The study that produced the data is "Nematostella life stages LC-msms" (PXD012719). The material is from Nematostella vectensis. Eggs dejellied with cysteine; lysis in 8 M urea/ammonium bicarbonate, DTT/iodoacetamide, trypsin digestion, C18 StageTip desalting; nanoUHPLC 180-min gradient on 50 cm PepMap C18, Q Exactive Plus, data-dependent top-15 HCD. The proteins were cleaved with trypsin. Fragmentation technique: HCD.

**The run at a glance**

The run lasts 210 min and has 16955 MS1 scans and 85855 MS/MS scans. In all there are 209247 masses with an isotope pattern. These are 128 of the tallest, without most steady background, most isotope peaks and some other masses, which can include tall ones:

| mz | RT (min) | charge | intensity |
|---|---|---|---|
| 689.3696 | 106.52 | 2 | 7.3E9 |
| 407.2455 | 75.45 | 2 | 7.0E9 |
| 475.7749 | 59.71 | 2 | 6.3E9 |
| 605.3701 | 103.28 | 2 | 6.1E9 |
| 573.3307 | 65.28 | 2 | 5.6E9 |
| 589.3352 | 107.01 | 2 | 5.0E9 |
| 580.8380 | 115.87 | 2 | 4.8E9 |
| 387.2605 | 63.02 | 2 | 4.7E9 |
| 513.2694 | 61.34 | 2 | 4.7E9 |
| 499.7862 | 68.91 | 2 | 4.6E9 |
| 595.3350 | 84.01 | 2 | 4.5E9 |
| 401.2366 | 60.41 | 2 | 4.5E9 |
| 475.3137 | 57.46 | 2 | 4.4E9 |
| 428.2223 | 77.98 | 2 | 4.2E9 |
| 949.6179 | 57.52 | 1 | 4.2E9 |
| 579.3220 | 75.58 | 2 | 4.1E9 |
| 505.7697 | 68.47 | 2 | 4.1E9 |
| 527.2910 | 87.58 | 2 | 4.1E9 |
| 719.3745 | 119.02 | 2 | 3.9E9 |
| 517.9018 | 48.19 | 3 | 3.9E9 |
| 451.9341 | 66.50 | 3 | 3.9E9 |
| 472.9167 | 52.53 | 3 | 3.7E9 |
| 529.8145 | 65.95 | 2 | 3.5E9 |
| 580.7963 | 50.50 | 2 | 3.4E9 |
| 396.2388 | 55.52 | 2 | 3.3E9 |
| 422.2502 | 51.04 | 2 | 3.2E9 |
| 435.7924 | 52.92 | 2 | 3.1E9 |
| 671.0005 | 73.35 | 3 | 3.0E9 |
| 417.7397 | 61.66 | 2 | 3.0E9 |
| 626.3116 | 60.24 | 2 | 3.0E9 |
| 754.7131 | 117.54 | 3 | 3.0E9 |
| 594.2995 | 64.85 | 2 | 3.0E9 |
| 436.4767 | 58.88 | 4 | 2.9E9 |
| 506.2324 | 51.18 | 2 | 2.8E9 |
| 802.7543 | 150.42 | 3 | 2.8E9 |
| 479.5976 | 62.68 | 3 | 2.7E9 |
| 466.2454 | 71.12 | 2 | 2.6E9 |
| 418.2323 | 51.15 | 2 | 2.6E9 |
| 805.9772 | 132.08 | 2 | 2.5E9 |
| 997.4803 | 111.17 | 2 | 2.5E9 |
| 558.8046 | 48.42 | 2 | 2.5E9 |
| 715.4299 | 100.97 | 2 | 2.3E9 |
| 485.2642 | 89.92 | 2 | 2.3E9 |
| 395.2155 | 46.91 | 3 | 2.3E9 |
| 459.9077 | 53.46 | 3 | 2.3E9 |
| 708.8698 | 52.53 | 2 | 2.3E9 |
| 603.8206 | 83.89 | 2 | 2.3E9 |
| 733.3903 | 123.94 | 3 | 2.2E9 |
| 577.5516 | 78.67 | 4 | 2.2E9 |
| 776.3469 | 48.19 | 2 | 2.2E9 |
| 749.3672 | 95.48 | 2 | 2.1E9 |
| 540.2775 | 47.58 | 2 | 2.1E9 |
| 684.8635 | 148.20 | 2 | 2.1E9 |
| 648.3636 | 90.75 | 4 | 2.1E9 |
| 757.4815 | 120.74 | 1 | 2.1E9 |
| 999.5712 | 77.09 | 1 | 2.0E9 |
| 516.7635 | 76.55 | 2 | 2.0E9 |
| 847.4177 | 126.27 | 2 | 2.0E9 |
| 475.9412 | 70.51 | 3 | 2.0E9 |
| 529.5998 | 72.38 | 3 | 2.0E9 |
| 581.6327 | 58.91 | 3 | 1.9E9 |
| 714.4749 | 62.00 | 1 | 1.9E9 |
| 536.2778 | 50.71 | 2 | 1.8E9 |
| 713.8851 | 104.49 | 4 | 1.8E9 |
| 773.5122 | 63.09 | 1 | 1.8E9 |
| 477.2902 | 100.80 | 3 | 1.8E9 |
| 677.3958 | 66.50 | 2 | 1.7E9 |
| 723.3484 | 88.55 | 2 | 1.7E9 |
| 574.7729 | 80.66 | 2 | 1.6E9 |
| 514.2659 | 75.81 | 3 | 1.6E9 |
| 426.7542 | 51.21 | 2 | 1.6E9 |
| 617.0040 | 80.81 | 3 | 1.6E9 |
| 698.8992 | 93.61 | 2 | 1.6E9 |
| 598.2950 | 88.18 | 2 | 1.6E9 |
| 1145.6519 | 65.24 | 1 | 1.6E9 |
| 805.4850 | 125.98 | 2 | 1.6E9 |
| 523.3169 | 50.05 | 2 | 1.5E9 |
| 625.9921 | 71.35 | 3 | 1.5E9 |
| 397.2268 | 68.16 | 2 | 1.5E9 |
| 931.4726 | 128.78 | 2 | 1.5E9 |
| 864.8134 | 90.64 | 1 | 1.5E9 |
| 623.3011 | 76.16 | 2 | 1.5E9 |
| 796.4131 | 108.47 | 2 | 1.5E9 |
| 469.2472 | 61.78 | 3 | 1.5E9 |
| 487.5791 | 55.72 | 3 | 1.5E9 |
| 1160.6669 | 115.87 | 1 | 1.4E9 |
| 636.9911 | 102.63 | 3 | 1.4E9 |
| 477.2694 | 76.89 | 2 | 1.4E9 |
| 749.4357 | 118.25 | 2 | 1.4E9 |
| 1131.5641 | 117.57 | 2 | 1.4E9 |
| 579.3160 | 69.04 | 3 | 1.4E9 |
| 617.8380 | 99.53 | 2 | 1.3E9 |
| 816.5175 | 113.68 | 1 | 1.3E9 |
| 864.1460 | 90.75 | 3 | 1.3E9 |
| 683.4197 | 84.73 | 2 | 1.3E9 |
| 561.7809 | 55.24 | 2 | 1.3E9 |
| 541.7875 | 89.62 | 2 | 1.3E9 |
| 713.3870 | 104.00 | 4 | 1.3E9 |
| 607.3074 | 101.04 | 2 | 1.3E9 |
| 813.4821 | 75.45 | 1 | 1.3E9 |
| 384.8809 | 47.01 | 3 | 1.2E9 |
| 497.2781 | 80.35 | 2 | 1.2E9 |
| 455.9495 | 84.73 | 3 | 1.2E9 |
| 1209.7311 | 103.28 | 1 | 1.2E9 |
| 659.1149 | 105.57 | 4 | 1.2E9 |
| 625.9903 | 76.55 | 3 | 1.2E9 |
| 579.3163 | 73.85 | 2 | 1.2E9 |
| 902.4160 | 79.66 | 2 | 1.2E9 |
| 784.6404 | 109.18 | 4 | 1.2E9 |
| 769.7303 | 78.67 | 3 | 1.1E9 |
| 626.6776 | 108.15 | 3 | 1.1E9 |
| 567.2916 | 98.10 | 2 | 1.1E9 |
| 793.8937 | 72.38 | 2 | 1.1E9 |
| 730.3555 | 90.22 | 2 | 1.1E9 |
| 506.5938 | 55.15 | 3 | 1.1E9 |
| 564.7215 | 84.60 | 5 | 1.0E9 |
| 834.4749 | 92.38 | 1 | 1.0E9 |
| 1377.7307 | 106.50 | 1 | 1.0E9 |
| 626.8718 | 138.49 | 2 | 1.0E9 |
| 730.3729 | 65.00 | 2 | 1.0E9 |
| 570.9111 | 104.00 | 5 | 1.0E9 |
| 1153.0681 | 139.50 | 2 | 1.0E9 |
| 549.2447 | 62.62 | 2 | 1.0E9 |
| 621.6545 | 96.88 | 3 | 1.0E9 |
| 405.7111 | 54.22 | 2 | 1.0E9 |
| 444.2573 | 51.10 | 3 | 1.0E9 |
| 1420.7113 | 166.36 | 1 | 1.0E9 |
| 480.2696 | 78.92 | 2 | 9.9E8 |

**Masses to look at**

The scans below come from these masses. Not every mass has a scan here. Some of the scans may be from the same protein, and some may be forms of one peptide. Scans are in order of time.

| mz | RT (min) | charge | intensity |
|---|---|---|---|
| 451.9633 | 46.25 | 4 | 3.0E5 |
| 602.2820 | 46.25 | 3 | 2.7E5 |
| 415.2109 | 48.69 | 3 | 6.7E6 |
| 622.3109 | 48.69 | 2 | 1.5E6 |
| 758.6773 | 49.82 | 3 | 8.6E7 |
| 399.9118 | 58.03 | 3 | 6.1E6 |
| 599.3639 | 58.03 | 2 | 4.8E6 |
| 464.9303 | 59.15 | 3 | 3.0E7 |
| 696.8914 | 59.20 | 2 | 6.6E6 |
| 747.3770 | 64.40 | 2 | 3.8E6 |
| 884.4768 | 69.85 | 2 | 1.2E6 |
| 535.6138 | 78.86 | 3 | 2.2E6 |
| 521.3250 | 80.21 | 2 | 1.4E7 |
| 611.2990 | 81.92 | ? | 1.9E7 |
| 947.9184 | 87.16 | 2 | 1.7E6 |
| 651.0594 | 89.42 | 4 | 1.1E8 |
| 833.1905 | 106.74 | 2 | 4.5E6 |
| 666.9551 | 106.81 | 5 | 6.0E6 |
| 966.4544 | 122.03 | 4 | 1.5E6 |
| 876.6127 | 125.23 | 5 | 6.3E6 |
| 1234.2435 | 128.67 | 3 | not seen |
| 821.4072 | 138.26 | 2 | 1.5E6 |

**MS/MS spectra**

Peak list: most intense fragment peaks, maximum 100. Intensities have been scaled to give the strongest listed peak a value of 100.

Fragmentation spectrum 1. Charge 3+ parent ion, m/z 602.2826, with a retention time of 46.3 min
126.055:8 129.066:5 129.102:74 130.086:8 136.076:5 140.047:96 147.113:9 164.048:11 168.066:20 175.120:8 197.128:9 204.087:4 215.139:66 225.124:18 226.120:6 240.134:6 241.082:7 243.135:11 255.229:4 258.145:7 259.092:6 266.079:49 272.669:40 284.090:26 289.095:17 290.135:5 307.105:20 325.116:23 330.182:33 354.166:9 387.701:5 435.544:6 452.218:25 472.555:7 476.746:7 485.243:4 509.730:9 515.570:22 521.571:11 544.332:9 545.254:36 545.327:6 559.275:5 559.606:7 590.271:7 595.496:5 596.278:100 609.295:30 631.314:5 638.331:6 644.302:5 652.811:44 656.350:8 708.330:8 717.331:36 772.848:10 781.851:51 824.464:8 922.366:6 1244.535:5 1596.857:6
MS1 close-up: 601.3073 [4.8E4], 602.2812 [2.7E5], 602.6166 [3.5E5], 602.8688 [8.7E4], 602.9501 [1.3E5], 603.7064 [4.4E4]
Fragment matches:
175.120 y(1) +R
544.332 y(5)
272.669 y(5)^2
330.182 y(6)^2 +D
387.701 y(7)^2 +D
452.218 y(8)^2 +E
509.730 y(9)^2 +D
545.254 y(10)^2 +A
609.295 y(11)^2 +K
652.811 y(12)^2 +S
717.331 y(13)^2 +E
781.851 y(14)^2 +E
521.571 y(14)^3
243.135 b(2) +EL
644.302 y(12)-NH3^2
708.330 y(13)-H2O^2
772.848 y(14)-H2O^2
225.124 b(2)-H2O
354.166 b(3)-H2O
215.139 a(2)
596.278 p-H2O^3
241.082 int. EE-H2O
259.092 int. EE
Hits:
#1 ELEESKADEDDAAARR 0.99

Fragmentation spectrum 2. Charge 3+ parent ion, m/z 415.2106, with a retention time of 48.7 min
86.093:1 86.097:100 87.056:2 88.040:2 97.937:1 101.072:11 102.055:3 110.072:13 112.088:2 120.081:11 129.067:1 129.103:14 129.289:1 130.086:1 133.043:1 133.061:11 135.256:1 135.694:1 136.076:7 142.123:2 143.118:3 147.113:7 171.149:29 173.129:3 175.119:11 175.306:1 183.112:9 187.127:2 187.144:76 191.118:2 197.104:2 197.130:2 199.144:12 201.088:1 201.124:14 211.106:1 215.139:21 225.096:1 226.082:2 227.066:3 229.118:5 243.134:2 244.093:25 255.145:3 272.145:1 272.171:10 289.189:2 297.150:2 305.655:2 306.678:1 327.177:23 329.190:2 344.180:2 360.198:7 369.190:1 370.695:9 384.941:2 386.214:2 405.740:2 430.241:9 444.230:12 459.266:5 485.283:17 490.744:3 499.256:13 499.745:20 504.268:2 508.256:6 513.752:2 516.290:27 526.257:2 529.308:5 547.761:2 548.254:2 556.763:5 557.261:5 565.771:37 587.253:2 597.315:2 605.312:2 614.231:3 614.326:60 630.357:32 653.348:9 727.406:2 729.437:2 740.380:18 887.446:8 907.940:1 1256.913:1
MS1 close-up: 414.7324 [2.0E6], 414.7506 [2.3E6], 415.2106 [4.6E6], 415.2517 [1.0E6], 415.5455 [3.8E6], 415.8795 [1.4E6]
Fragment matches:
175.119 y(1) +R
360.198 y(3) +AN
459.266 y(4) +V
516.290 y(5) +G
653.348 y(6) +H
327.177 y(6)^2
740.380 y(7) +S
370.695 y(7)^2
887.446 y(8) +F
444.230 y(8)^2
508.256 y(9)^2 +Q
565.771 y(10)^2 +D
229.118 b(2) +ID
499.256 y(5)-NH3
499.745 y(9)-NH3^2
556.763 y(10)-H2O^2
557.261 y(10)-NH3^2
211.106 b(2)-H2O
526.257 b(10)-H2O^2
201.124 a(2)
197.104 int. SH-CO
225.096 int. SH
244.093 int. DQ
86.097 immonium L/I
87.056 immonium N
88.040 immonium D
101.072 immonium Q
110.072 immonium H
112.088 immonium R-NH3
120.081 immonium F
Hits:
#1 IDQFSHGVANR 0.99
Probable co-eluting peptide: TLEVNPR, charge 2, m/z 414.73; its peaks: b(2) 215.139, y(2) 272.171, b(3) 344.180, y(3) 386.214, y(4) 485.283, y(5) 614.326, y(6) 727.406

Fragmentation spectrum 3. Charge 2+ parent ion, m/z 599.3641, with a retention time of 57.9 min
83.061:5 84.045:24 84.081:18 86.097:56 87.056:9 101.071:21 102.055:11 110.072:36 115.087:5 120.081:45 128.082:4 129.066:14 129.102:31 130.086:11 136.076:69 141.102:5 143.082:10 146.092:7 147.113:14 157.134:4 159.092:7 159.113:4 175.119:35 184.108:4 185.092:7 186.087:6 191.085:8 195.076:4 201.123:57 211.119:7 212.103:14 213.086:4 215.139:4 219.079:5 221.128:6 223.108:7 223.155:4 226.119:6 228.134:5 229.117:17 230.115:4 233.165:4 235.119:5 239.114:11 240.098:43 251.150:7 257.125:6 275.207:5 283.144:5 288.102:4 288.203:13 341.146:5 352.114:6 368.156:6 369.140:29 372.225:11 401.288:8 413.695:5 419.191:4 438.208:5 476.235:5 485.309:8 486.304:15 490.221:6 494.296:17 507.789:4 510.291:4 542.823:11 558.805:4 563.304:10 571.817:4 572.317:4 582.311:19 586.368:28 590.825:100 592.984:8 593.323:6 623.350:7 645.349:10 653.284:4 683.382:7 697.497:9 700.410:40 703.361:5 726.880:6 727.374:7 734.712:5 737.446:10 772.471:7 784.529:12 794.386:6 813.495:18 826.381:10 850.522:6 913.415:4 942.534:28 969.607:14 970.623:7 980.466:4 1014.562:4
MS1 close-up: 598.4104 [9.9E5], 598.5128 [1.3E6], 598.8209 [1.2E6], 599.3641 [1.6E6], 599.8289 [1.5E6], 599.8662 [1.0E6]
Fragment matches:
147.113 y(1) +K
275.207 y(2) +K
697.497 y(6)
784.529 y(7) +S
969.607 y(9) +GQ
485.309 y(9)^2
229.117 b(2) +DI
129.102 y(1)-H2O
130.086 y(1)-NH3
201.123 a(2)
84.045 immonium Q-NH3
84.081 immonium K-NH3
86.097 immonium L/I
101.071 immonium Q
Hits:
#1 DIGQSPVLLKK 0.95
Probable co-eluting peptide: QQELNGQILR, charge 2, m/z 599.83; its peaks: y(1) 175.119, b(2) 257.125, y(2) 288.203, y(3) 401.288, y(5) 586.368, y(6) 700.410, y(7) 813.495, y(8) 942.534

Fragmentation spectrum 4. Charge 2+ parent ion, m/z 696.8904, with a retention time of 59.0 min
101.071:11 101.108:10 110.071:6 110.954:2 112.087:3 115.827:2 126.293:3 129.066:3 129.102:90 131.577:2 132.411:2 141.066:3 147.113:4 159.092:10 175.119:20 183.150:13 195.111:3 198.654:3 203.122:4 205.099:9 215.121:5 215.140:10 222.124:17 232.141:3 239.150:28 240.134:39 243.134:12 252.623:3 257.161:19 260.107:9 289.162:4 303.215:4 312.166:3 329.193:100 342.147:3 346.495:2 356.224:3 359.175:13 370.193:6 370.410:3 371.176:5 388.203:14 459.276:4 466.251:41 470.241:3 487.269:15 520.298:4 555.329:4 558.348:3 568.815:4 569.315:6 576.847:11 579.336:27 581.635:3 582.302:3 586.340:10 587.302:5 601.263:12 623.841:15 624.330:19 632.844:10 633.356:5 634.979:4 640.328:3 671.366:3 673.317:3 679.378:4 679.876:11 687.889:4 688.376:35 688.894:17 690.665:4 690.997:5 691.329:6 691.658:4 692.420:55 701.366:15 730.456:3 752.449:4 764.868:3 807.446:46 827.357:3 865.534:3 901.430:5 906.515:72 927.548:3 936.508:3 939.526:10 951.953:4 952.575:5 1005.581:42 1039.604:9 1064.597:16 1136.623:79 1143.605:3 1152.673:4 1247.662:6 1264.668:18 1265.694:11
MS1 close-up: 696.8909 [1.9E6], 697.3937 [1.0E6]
Fragment matches:
175.119 y(1) +R
232.141 y(2) +G
329.193 y(3) +P
466.251 y(4) +H
579.336 y(5) +L
692.420 y(6) +I
807.446 y(7) +D
906.515 y(8) +V
1005.581 y(9) +V
1136.623 y(10) +M
568.815 y(10)^2
632.844 y(11)^2 +Q
257.161 b(2) +KQ
388.203 b(3) +M
487.269 b(4) +V
586.340 b(5) +V
701.366 b(6) +D
1064.597 b(9) +ILH
312.166 y(3)-NH3
1247.662 y(11)-NH3
623.841 y(11)-H2O^2
624.330 y(11)-NH3^2
239.150 b(2)-H2O
240.134 b(2)-NH3
370.193 b(3)-H2O
371.176 b(3)-NH3
470.241 b(4)-NH3
569.315 b(5)-NH3
101.108 a(1)
459.276 a(4)
687.889 p-H2O^2
688.376 p-NH3^2
260.107 int. QM
359.175 int. QMV
101.071 immonium Q
110.071 immonium H
112.087 immonium R-NH3
Hits:
#1 KQMVVDILHPGR 0.99

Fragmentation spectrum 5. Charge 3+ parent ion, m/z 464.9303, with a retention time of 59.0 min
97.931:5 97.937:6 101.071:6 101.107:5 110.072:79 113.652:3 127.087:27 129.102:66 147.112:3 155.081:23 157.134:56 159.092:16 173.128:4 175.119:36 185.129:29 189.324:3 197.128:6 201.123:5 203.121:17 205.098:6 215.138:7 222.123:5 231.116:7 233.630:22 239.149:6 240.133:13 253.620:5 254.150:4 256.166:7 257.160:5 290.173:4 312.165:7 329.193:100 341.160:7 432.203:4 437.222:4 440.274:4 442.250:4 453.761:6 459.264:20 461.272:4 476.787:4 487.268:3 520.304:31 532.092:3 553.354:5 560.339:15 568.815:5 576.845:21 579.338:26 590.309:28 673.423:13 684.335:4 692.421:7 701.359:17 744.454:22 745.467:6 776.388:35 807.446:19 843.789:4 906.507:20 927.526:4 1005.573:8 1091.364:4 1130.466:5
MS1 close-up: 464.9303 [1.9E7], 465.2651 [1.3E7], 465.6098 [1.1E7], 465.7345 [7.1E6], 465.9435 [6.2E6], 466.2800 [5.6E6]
Same neutral mass as scan 4, at another charge and at about the same time. Shared peaks include that scan's y(1), y(3), y(5), y(6), y(7), y(8), y(9) and y(10)^2.
Fragment matches:
175.119 y(1) +R
329.193 y(3) +PG
233.630 y(4)^2 +H
579.338 y(5) +L
290.173 y(5)^2
692.421 y(6) +I
807.446 y(7) +D
906.507 y(8) +V
453.761 y(8)^2
1005.573 y(9) +V
568.815 y(10)^2 +M
257.160 b(2) +KQ
487.268 b(4) +MV
701.359 b(6) +VD
927.526 b(8) +IL
312.165 y(3)-NH3
239.149 b(2)-H2O
240.133 b(2)-NH3
684.335 b(6)-NH3
101.107 a(1)
203.121 int. MV-CO
231.116 int. MV
101.071 immonium Q
110.072 immonium H
Hits:
#1 KQMVVDILHPGR 0.99
Probable co-eluting peptide: GPWMQGVR, charge 2, m/z 465.73; its peaks: b(2) 155.081, b(3) 341.160, y(4) 459.264, y(5) 590.309, y(6) 776.388

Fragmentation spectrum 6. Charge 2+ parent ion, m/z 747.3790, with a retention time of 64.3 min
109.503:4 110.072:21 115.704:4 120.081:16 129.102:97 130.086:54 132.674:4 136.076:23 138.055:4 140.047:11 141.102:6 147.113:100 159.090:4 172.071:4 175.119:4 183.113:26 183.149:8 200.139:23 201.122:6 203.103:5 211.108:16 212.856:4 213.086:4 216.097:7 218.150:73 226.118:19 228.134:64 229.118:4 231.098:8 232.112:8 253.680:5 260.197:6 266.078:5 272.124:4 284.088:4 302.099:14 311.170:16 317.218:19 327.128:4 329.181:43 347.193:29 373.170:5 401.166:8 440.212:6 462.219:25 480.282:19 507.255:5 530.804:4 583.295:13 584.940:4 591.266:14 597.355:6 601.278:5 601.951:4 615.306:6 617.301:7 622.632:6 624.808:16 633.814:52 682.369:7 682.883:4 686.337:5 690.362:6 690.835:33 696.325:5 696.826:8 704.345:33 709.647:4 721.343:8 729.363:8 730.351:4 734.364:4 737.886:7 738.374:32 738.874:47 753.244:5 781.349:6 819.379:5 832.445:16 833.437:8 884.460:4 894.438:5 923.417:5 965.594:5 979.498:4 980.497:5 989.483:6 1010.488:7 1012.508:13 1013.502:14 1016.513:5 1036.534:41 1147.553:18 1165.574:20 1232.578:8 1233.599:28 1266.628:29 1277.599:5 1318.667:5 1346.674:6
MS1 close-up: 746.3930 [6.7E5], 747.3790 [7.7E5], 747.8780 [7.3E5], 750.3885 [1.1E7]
Fragment matches:
147.113 y(1) +K
218.150 y(2) +A
347.193 y(3) +E
462.219 y(4) +D
591.266 y(5) +E
704.345 y(6) +L
832.445 y(7) +K
1036.534 y(9) +GF
1165.574 y(10) +E
583.295 y(10)^2
1266.628 y(11) +T
633.814 y(11)^2
690.835 y(12)^2 +N
228.134 b(2) +LN
329.181 b(3) +T
1147.553 b(10)
129.102 y(1)-H2O
130.086 y(1)-NH3
201.122 y(2)-NH3
686.337 y(6)-H2O
624.808 y(11)-H2O^2
211.108 b(2)-NH3
311.170 b(3)-H2O
440.212 b(4)-H2O
200.139 a(2)
738.374 p-H2O^2
203.103 int. TE-CO
213.086 int. TE-H2O
216.097 int. NT
231.098 int. TE
120.081 immonium F
738.874 p-H2O^2+i
Hits:
#1 LNTEGFKLEDEAK 0.99

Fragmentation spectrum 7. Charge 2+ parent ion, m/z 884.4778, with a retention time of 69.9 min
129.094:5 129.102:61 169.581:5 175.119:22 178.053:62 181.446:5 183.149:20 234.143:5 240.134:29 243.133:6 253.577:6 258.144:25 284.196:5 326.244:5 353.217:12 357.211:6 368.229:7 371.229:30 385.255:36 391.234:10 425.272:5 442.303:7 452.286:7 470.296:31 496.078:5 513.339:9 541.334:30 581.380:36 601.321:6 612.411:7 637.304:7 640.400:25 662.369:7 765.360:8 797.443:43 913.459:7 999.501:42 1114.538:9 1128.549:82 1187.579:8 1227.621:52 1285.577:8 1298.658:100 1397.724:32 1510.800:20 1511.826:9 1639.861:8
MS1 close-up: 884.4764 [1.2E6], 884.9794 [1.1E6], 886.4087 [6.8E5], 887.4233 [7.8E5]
Fragment matches:
175.119 y(1) +R
385.255 y(3) +PI
581.380 y(5) +PV
797.443 y(7) +SE
999.501 y(9) +SD
1128.549 y(10) +E
1227.621 y(11) +V
1298.658 y(12) +A
1397.724 y(13) +V
1510.800 y(14) +L
1639.861 y(15) +E
258.144 b(2) +KE
371.229 b(3) +L
470.296 b(4) +V
541.334 b(5) +A
640.400 b(6) +V
1187.579 b(11)
368.229 y(3)-NH3
240.134 b(2)-H2O
353.217 b(3)-H2O
452.286 b(4)-H2O
442.303 a(4)
513.339 a(5)
243.133 int. EL
284.196 int. LVA
Hits:
#1 KELVAVESDSEPVPIR 0.99

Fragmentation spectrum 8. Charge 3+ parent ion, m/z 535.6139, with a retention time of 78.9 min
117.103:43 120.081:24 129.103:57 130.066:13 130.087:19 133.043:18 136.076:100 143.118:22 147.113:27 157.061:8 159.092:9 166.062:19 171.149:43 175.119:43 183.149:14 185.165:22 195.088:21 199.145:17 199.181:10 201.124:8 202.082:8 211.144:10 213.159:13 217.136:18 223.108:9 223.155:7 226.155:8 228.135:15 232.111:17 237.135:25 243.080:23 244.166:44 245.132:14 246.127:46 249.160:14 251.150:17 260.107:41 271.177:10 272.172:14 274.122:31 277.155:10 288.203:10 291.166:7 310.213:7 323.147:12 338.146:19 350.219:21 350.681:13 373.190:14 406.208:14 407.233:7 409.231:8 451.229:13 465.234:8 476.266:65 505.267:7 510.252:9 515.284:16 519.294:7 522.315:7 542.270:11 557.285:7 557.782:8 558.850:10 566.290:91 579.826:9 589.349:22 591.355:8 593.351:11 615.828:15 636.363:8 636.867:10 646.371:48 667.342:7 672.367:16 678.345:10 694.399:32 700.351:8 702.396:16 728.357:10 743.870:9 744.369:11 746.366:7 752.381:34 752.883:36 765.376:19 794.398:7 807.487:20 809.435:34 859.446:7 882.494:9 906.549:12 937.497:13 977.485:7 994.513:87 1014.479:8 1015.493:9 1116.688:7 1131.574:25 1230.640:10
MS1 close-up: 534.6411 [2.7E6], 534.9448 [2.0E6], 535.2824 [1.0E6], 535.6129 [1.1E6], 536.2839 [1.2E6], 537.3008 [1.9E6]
Fragment matches:
175.119 y(1) +R
288.203 y(2) +I
476.266 y(4) +GM
589.349 y(5) +L
646.371 y(6) +G
809.435 y(7) +Y
937.497 y(8) +Q
994.513 y(9) +G
1131.574 y(10) +H
566.290 y(10)^2
1230.640 y(11) +V
615.828 y(11)^2
672.367 y(12)^2 +I
752.381 y(13)^2 +C(+57.02)
260.107 b(2) +VC(+57.02)
373.190 b(3) +I
794.398 b(7)
1014.479 b(9) +YG
271.177 y(2)-NH3
977.485 y(9)-NH3
557.782 y(10)-NH3^2
743.870 y(13)-NH3^2
232.111 a(2)
228.135 int. GLG
323.147 int. HGQ
350.219 int. IVH
510.252 int. C(+57.02)IVH
133.043 immonium C(cam)
136.076 immonium Y
744.369 y(13)-NH3^2+i
752.883 y(13)^2+i
Hits:
#1 VC(+57.02)IVHGQYGLGMIR as its M+2 isotope 0.99

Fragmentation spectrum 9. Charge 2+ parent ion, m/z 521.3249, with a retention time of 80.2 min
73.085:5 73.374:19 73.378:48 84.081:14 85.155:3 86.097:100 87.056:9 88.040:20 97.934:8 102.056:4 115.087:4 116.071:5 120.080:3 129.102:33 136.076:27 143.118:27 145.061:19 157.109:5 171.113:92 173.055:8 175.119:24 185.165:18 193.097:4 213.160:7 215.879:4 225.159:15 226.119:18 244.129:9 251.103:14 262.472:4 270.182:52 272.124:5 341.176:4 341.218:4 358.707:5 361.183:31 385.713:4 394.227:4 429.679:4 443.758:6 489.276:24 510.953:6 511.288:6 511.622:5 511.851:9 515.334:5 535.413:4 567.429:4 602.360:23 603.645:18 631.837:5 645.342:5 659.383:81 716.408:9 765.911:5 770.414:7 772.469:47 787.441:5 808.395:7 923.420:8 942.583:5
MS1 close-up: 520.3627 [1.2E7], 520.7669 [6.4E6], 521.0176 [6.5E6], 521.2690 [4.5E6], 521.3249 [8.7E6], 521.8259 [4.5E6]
Fragment matches:
175.119 y(1) +R
515.334 y(5)
602.360 y(6) +S
659.383 y(7) +G
772.469 y(8) +I
942.583 y(10) +AV
171.113 b(2) +VA
270.182 b(3) +V
157.109 y(1)-H2O
143.118 a(2)
145.061 int. GS
185.165 int. VI-CO
213.160 int. VI
341.218 int. AVIG
86.097 immonium L/I
Hits:
#1 VAVIGSGLIGR 0.99

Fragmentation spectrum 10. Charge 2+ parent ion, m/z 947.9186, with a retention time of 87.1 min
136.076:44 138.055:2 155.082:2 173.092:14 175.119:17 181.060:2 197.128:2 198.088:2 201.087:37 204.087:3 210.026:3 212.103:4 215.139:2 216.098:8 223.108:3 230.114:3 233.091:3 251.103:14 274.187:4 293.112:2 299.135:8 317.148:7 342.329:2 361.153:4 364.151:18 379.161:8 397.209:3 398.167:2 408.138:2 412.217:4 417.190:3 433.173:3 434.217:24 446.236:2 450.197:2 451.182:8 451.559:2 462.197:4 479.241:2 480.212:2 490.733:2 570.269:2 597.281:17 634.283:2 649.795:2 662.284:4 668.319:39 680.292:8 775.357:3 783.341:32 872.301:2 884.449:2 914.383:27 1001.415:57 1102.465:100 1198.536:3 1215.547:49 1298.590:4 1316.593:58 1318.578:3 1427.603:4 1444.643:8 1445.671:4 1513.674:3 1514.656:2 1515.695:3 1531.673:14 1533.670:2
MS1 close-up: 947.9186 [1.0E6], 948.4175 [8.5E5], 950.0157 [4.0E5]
Fragment matches: none
Hits: no reliable match

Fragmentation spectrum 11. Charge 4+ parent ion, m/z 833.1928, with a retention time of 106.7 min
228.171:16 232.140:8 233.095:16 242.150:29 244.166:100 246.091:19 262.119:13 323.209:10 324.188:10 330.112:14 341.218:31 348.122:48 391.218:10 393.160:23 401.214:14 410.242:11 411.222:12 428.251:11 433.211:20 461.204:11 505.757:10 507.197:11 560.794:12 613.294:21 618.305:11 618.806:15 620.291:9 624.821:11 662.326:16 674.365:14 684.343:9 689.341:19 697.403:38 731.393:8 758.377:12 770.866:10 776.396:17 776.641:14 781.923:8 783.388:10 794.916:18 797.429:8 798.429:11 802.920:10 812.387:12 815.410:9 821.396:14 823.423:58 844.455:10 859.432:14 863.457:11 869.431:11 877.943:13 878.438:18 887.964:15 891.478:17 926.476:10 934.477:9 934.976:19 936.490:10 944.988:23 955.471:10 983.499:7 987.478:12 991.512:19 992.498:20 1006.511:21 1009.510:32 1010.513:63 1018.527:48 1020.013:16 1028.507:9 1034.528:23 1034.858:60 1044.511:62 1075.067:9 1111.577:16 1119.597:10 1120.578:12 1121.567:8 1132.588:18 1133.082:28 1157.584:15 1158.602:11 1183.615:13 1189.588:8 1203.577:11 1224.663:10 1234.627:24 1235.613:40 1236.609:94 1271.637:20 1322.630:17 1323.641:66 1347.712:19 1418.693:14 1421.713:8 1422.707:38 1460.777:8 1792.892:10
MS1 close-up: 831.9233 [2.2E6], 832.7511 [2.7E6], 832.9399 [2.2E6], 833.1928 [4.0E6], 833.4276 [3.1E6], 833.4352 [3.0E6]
Fragment matches:
244.166 y(2) +PK
697.403 y(6)
891.478 y(8) +GH
1006.511 y(9) +D
1119.597 y(10) +I
1234.627 y(11) +D
1460.777 y(13) +LL
1034.528 y(26)^3
228.171 b(2) +VK
1347.712 b(11)
674.365 b(11)^2
802.920 b(13)^2 +QE
934.976 b(15)^2 +YT
991.512 b(16)^2 +L
926.476 b(15)-NH3^2
1034.858 y(26)^3+i
Hits:
#1 VKPHRPWFGIEQEYTLLDIDGHPLGWPK as its M+1 isotope 0.90

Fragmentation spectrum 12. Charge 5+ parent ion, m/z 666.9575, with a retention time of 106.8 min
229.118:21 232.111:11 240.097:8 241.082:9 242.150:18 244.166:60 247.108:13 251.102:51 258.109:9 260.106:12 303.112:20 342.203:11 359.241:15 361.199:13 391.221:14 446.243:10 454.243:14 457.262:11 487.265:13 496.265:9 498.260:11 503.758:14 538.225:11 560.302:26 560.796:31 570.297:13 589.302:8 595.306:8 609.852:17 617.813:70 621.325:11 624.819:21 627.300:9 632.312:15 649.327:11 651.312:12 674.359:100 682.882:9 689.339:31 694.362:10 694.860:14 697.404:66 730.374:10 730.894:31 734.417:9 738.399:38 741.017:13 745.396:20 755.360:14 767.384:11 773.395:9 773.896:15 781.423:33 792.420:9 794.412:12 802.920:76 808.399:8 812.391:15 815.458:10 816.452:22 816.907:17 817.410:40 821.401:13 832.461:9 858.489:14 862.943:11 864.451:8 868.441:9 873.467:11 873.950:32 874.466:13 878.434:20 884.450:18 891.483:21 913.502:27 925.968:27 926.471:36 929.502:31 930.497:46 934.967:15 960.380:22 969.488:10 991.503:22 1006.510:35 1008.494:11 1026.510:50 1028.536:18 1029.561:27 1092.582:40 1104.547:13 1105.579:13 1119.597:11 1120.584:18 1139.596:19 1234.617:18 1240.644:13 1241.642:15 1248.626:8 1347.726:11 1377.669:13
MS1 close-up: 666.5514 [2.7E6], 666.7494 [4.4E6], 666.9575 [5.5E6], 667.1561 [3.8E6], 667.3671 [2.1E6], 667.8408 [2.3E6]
Fragment matches:
244.166 y(2) +PK
487.265 y(4) +GW
697.404 y(6) +PL
891.483 y(8) +GH
446.243 y(8)^2
1006.510 y(9) +D
503.758 y(9)^2
1119.597 y(10) +I
560.302 y(10)^2
1234.617 y(11) +D
617.813 y(11)^2
730.894 y(13)^2 +LL
781.423 y(14)^2 +T
862.943 y(15)^2 +Y
609.852 b(10)^2
1347.726 b(11) +E
674.359 b(11)^2
738.399 b(12)^2 +Q
802.920 b(13)^2 +E
884.450 b(14)^2 +Y
934.967 b(15)^2 +T
991.503 b(16)^2 +L
1105.579 b(18)^2 +LD
874.466 y(8)-NH3
794.412 b(13)-NH3^2
925.968 b(15)-H2O^2
926.471 b(15)-NH3^2
229.118 int. LD
240.097 int. EQ-H2O
258.109 int. EQ
342.203 int. LLD
391.221 int. PHR
454.243 int. PLGW
Hits:
#1 VKPHRPWFGIEQEYTLLDIDGHPLGWPK as its M+2 isotope 0.90

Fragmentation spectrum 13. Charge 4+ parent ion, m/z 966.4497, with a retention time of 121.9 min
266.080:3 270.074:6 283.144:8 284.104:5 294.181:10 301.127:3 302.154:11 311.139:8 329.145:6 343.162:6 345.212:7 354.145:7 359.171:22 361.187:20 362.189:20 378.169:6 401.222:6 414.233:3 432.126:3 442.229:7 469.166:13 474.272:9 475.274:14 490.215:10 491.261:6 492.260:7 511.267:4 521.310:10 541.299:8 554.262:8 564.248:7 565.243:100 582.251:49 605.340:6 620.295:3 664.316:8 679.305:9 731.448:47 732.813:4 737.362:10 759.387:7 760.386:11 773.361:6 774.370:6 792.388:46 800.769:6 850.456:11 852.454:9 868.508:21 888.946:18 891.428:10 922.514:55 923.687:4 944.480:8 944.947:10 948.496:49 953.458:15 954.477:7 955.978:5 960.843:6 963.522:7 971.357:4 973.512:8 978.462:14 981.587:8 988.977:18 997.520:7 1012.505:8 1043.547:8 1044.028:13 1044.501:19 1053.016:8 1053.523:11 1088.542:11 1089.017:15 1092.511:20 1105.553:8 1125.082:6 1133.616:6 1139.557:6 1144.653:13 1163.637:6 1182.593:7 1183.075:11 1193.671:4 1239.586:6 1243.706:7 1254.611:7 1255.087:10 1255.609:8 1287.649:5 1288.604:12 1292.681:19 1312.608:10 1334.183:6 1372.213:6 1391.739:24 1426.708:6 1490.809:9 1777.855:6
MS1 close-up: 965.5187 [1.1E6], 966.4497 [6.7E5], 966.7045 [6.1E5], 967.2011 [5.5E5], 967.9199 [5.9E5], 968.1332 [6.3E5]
Fragment matches:
294.181 y(2) +FK
521.310 y(4) +NI
731.448 y(6) +PI
868.508 y(7) +H
981.587 y(8) +L
1144.653 y(9) +Y
1243.706 y(10) +V
888.946 y(15)^2
953.458 y(16)^2 +E
988.977 y(17)^2 +A
1053.523 y(18)^2 +Q(+0.98)
1089.017 y(19)^2 +A
1139.557 y(20)^2 +T
1183.075 y(21)^2 +S
1255.087 y(23)^2 +GS
1312.608 y(24)^2 +D
354.145 b(3) +SHE
469.166 b(4) +D
582.251 b(5) +L
679.305 b(6) +P
792.388 b(7) +I
978.462 b(8) +W
1092.511 b(9) +N
1239.586 b(10) +F
620.295 b(10)^2
944.947 y(16)-NH3^2
1044.501 y(18)-H2O^2
564.248 b(5)-H2O
774.370 b(7)-H2O
511.267 int. PIWN
773.361 int. PIWNFD
Hits:
#1 SHEDLPIWNFDGSSTAQ(+0.98)AEGC(+57.02)NSDVYLHPINIFK 0.70
#2 SHEDLPIWNFDGSSTAQAEGC(+57.02)NSDVYLHPINIFK as its M+1 isotope 0.20

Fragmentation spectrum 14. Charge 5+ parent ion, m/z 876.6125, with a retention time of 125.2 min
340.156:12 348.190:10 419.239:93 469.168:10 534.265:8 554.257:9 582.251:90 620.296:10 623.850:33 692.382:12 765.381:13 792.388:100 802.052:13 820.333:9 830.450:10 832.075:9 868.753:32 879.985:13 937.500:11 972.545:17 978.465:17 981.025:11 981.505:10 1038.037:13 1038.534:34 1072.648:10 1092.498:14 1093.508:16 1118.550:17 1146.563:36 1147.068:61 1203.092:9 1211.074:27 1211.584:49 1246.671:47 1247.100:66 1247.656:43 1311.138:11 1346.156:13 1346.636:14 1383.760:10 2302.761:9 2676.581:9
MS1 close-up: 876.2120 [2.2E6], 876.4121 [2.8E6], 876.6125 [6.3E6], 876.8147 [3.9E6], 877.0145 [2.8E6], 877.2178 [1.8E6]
Fragment matches:
419.239 y(3) +PFR
534.265 y(4) +D
1246.671 y(10)
623.850 y(10)^2
1383.760 y(11) +H
692.382 y(11)^2
830.450 y(13)^2 +YL
879.985 y(14)^2 +V
937.500 y(15)^2 +D
981.025 y(16)^2 +S
1038.534 y(17)^2 +N(+0.98)
1118.550 y(18)^2 +C(+57.02)
1147.068 y(19)^2 +G
1211.584 y(20)^2 +E
1247.100 y(21)^2 +A
1311.138 y(22)^2 +Q
1346.636 y(23)^2 +A
469.168 b(4)
582.251 b(5) +L
340.156 b(6)^2 +P
792.388 b(7) +I
978.465 b(8) +W
1092.498 b(9) +N
620.296 b(10)^2 +F
554.257 a(5)
1093.508 b(9)+i
Hits:
#1 SHEDLPIWNFDGSSTAQAEGC(+57.02)N(+0.98)SDVYLHPINIFKDPFR as its M+1 isotope 0.65
#2 SHEDLPIWNFDGSSTAQAEGC(+57.02)NSDVYLHPINIFKDPFR as its M+2 isotope 0.25

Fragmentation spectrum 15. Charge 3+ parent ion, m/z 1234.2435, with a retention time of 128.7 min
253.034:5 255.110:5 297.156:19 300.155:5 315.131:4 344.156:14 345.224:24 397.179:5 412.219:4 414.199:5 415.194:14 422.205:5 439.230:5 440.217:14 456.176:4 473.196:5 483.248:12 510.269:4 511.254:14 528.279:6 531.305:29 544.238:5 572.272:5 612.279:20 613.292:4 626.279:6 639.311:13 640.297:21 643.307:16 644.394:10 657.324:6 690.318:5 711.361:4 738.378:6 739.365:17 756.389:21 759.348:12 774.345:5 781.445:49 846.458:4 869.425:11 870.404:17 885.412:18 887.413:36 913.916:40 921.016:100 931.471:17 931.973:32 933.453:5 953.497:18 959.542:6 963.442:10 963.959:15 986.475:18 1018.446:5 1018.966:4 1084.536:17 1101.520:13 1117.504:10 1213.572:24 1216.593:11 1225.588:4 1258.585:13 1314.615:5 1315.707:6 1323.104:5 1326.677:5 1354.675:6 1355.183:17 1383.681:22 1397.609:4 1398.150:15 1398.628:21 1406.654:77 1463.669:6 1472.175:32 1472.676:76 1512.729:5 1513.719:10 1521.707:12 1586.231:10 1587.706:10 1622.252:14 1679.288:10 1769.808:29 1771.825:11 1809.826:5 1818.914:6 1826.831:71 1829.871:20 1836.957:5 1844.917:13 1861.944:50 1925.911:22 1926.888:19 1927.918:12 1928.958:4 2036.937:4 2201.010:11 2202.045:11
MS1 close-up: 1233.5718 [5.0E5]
Fragment matches:
345.224 y(3) +VAR
531.305 y(4) +W
644.394 y(5) +L
781.445 y(6) +H
953.497 y(8) +GD
1084.536 y(9) +M
1213.572 y(10) +E
1326.677 y(11) +I
1383.681 y(12) +G
1512.729 y(13) +E
1769.808 y(15) +PC(+57.02)
885.412 y(15)^2
1826.831 y(16) +G
913.916 y(16)^2
1925.911 y(17) +V
963.442 y(17)^2
2201.010 y(19) +FQ
1258.585 y(21)^2 +WE
1406.654 y(24)^2 +PAQ
1472.175 y(25)^2 +M
1521.707 y(26)^2 +V
1586.231 y(27)^2 +E
528.279 b(6)
657.324 b(7) +E
756.389 b(8) +V
1809.826 y(16)-NH3
2036.937 y(18)-NH3
1018.966 y(18)-NH3^2
1398.150 y(24)-NH3^2
1463.669 y(25)-NH3^2
439.230 b(5)-H2O
440.217 b(5)-NH3
510.269 b(6)-H2O
511.254 b(6)-NH3
639.311 b(7)-H2O
640.297 b(7)-NH3
738.378 b(8)-H2O
739.365 b(8)-NH3
869.425 b(9)-H2O
870.404 b(9)-NH3
297.156 int. PAQ
300.155 int. AEV
315.131 int. NAE
344.156 int. AGTN
414.199 int. NAEV
612.279 int. PAQWE
759.348 int. PAQWEF
1472.676 y(25)^2+i
1513.719 y(13)+i
Hits:
#1 IAGTNAEVMPAQWEFQVGPC(+57.02)EGIEMGDHLWVAR as its M+2 isotope 0.99

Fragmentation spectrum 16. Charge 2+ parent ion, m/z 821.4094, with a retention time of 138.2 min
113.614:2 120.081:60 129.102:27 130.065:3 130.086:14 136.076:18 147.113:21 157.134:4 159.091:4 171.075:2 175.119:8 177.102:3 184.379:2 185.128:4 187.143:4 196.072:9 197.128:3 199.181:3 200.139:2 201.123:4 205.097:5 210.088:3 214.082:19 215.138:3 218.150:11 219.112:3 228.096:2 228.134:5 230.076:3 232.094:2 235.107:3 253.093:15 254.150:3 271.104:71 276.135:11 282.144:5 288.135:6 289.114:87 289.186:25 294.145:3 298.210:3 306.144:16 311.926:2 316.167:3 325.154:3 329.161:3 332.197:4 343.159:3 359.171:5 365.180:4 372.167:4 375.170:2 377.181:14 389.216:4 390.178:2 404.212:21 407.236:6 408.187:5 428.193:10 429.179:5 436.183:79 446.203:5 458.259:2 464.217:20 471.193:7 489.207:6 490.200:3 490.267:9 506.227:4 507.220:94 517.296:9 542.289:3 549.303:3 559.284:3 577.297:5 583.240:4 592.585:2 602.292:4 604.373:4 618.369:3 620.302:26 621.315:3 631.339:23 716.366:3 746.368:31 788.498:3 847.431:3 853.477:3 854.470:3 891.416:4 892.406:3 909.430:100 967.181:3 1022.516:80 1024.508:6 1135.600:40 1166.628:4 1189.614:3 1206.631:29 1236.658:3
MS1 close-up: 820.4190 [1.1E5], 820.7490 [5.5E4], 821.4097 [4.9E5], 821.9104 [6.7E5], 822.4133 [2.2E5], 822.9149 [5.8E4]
Fragment matches:
147.113 y(1) +K
218.150 y(2) +A
289.186 y(3) +A
404.212 y(4) +D
517.296 y(5) +L
631.339 y(6) +N
746.368 y(7) +D
909.430 y(8) +Y
1022.516 y(9) +I
1135.600 y(10) +L
1206.631 y(11) +A
232.094 b(2) +(+43.01)-ST
289.114 b(3) +G
436.183 b(4) +F
507.220 b(5) +A
620.302 b(6) +L
129.102 y(1)-H2O
130.086 y(1)-NH3
200.139 y(2)-H2O
201.123 y(2)-NH3
891.416 y(8)-H2O
892.406 y(8)-NH3
1189.614 y(11)-NH3
214.082 b(2)-H2O
271.104 b(3)-H2O
489.207 b(5)-H2O
602.292 b(6)-H2O
408.187 a(4)
157.134 int. AL-CO
177.102 int. GF-CO
185.128 int. AL
205.097 int. GF
219.112 int. FA
228.134 int. NL
230.076 int. DN
276.135 int. GFA
288.135 int. TGF-H2O
298.210 int. ALI
306.144 int. TGF
332.197 int. FAL
343.159 int. DNL
377.181 int. TGFA
389.216 int. GFAL
506.227 int. IYDN
120.081 immonium F
136.076 immonium Y
Hits:
#1 (+43.01)-STGFALIYDNLDAAK 0.90

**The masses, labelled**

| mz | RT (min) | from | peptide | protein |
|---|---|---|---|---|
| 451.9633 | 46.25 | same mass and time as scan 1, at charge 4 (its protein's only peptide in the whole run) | ELEESKADEDDAAARR | Uncharacterized protein (A7SK16) (rests on one peptide) |
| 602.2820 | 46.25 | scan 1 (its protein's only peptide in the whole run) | ELEESKADEDDAAARR | Uncharacterized protein (A7SK16) (rests on one peptide) |
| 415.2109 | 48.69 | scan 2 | IDQFSHGVANR | Glutamine synthetase (A7S6S5) |
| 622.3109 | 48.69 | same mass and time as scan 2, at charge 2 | IDQFSHGVANR | Glutamine synthetase (A7S6S5) |
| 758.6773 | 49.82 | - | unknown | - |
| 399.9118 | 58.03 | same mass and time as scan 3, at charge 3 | DIGQSPVLLKK | Lambda-crystallin homolog (A7SBT1) |
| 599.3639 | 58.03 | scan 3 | DIGQSPVLLKK | Lambda-crystallin homolog (A7SBT1) |
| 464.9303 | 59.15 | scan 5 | KQMVVDILHPGR | 40S ribosomal protein S24 (A7SFM1) |
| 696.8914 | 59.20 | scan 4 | KQMVVDILHPGR | 40S ribosomal protein S24 (A7SFM1) |
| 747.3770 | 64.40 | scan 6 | LNTEGFKLEDEAK | Uncharacterized protein (A7S7P0) |
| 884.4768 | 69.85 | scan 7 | KELVAVESDSEPVPIR | Uncharacterized protein (A7S119) |
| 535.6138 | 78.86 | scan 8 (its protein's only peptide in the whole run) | VC(+57.02)IVHGQYGLGMIR as its M+2 isotope | CAF17 C-terminal domain-containing protein (A7S2C9) (rests on one peptide) |
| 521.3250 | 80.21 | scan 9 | VAVIGSGLIGR | Lambda-crystallin homolog (A7SBT1) |
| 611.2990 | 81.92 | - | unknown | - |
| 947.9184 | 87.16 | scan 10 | unknown | - |
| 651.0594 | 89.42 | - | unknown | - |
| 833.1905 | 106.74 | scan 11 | VKPHRPWFGIEQEYTLLDIDGHPLGWPK as its M+1 isotope | Glutamine synthetase (A7S6S5) |
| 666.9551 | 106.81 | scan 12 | VKPHRPWFGIEQEYTLLDIDGHPLGWPK as its M+2 isotope | Glutamine synthetase (A7S6S5) |
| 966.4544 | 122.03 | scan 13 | SHEDLPIWNFDGSSTAQ(+0.98)AEGC(+57.02)NSDVYLHPINIFK (uncertain) | Glutamine synthetase (A7S6S5) |
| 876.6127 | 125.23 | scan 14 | SHEDLPIWNFDGSSTAQAEGC(+57.02)N(+0.98)SDVYLHPINIFKDPFR as its M+1 isotope (uncertain) | Glutamine synthetase (A7S6S5) |
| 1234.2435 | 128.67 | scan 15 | IAGTNAEVMPAQWEFQVGPC(+57.02)EGIEMGDHLWVAR as its M+2 isotope | Glutamine synthetase (A7S6S5) |
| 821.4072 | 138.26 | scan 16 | (+43.01)-STGFALIYDNLDAAK | 40S ribosomal protein S24 (A7SFM1) |

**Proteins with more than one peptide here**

- Scans 2, 11, 12, 13, 14 and 15: 5 peptides of Glutamine synthetase (NEMVEDRAFT_v1g243257, A7S6S5). These scans cover residues 54-91, 127-154, 193-225 and 312-322 of its 368 residues.
- Scans 3 and 9: 2 peptides of Lambda-crystallin homolog (NEMVEDRAFT_v1g168735, A7SBT1). These scans cover residues 10-20 and 182-192 of its 322 residues.
- Scans 4, 5 and 16: 2 peptides of 40S ribosomal protein S24 (NEMVEDRAFT_v1g244934, A7SFM1). These scans cover residues 22-33 and 70-84 of its 132 residues.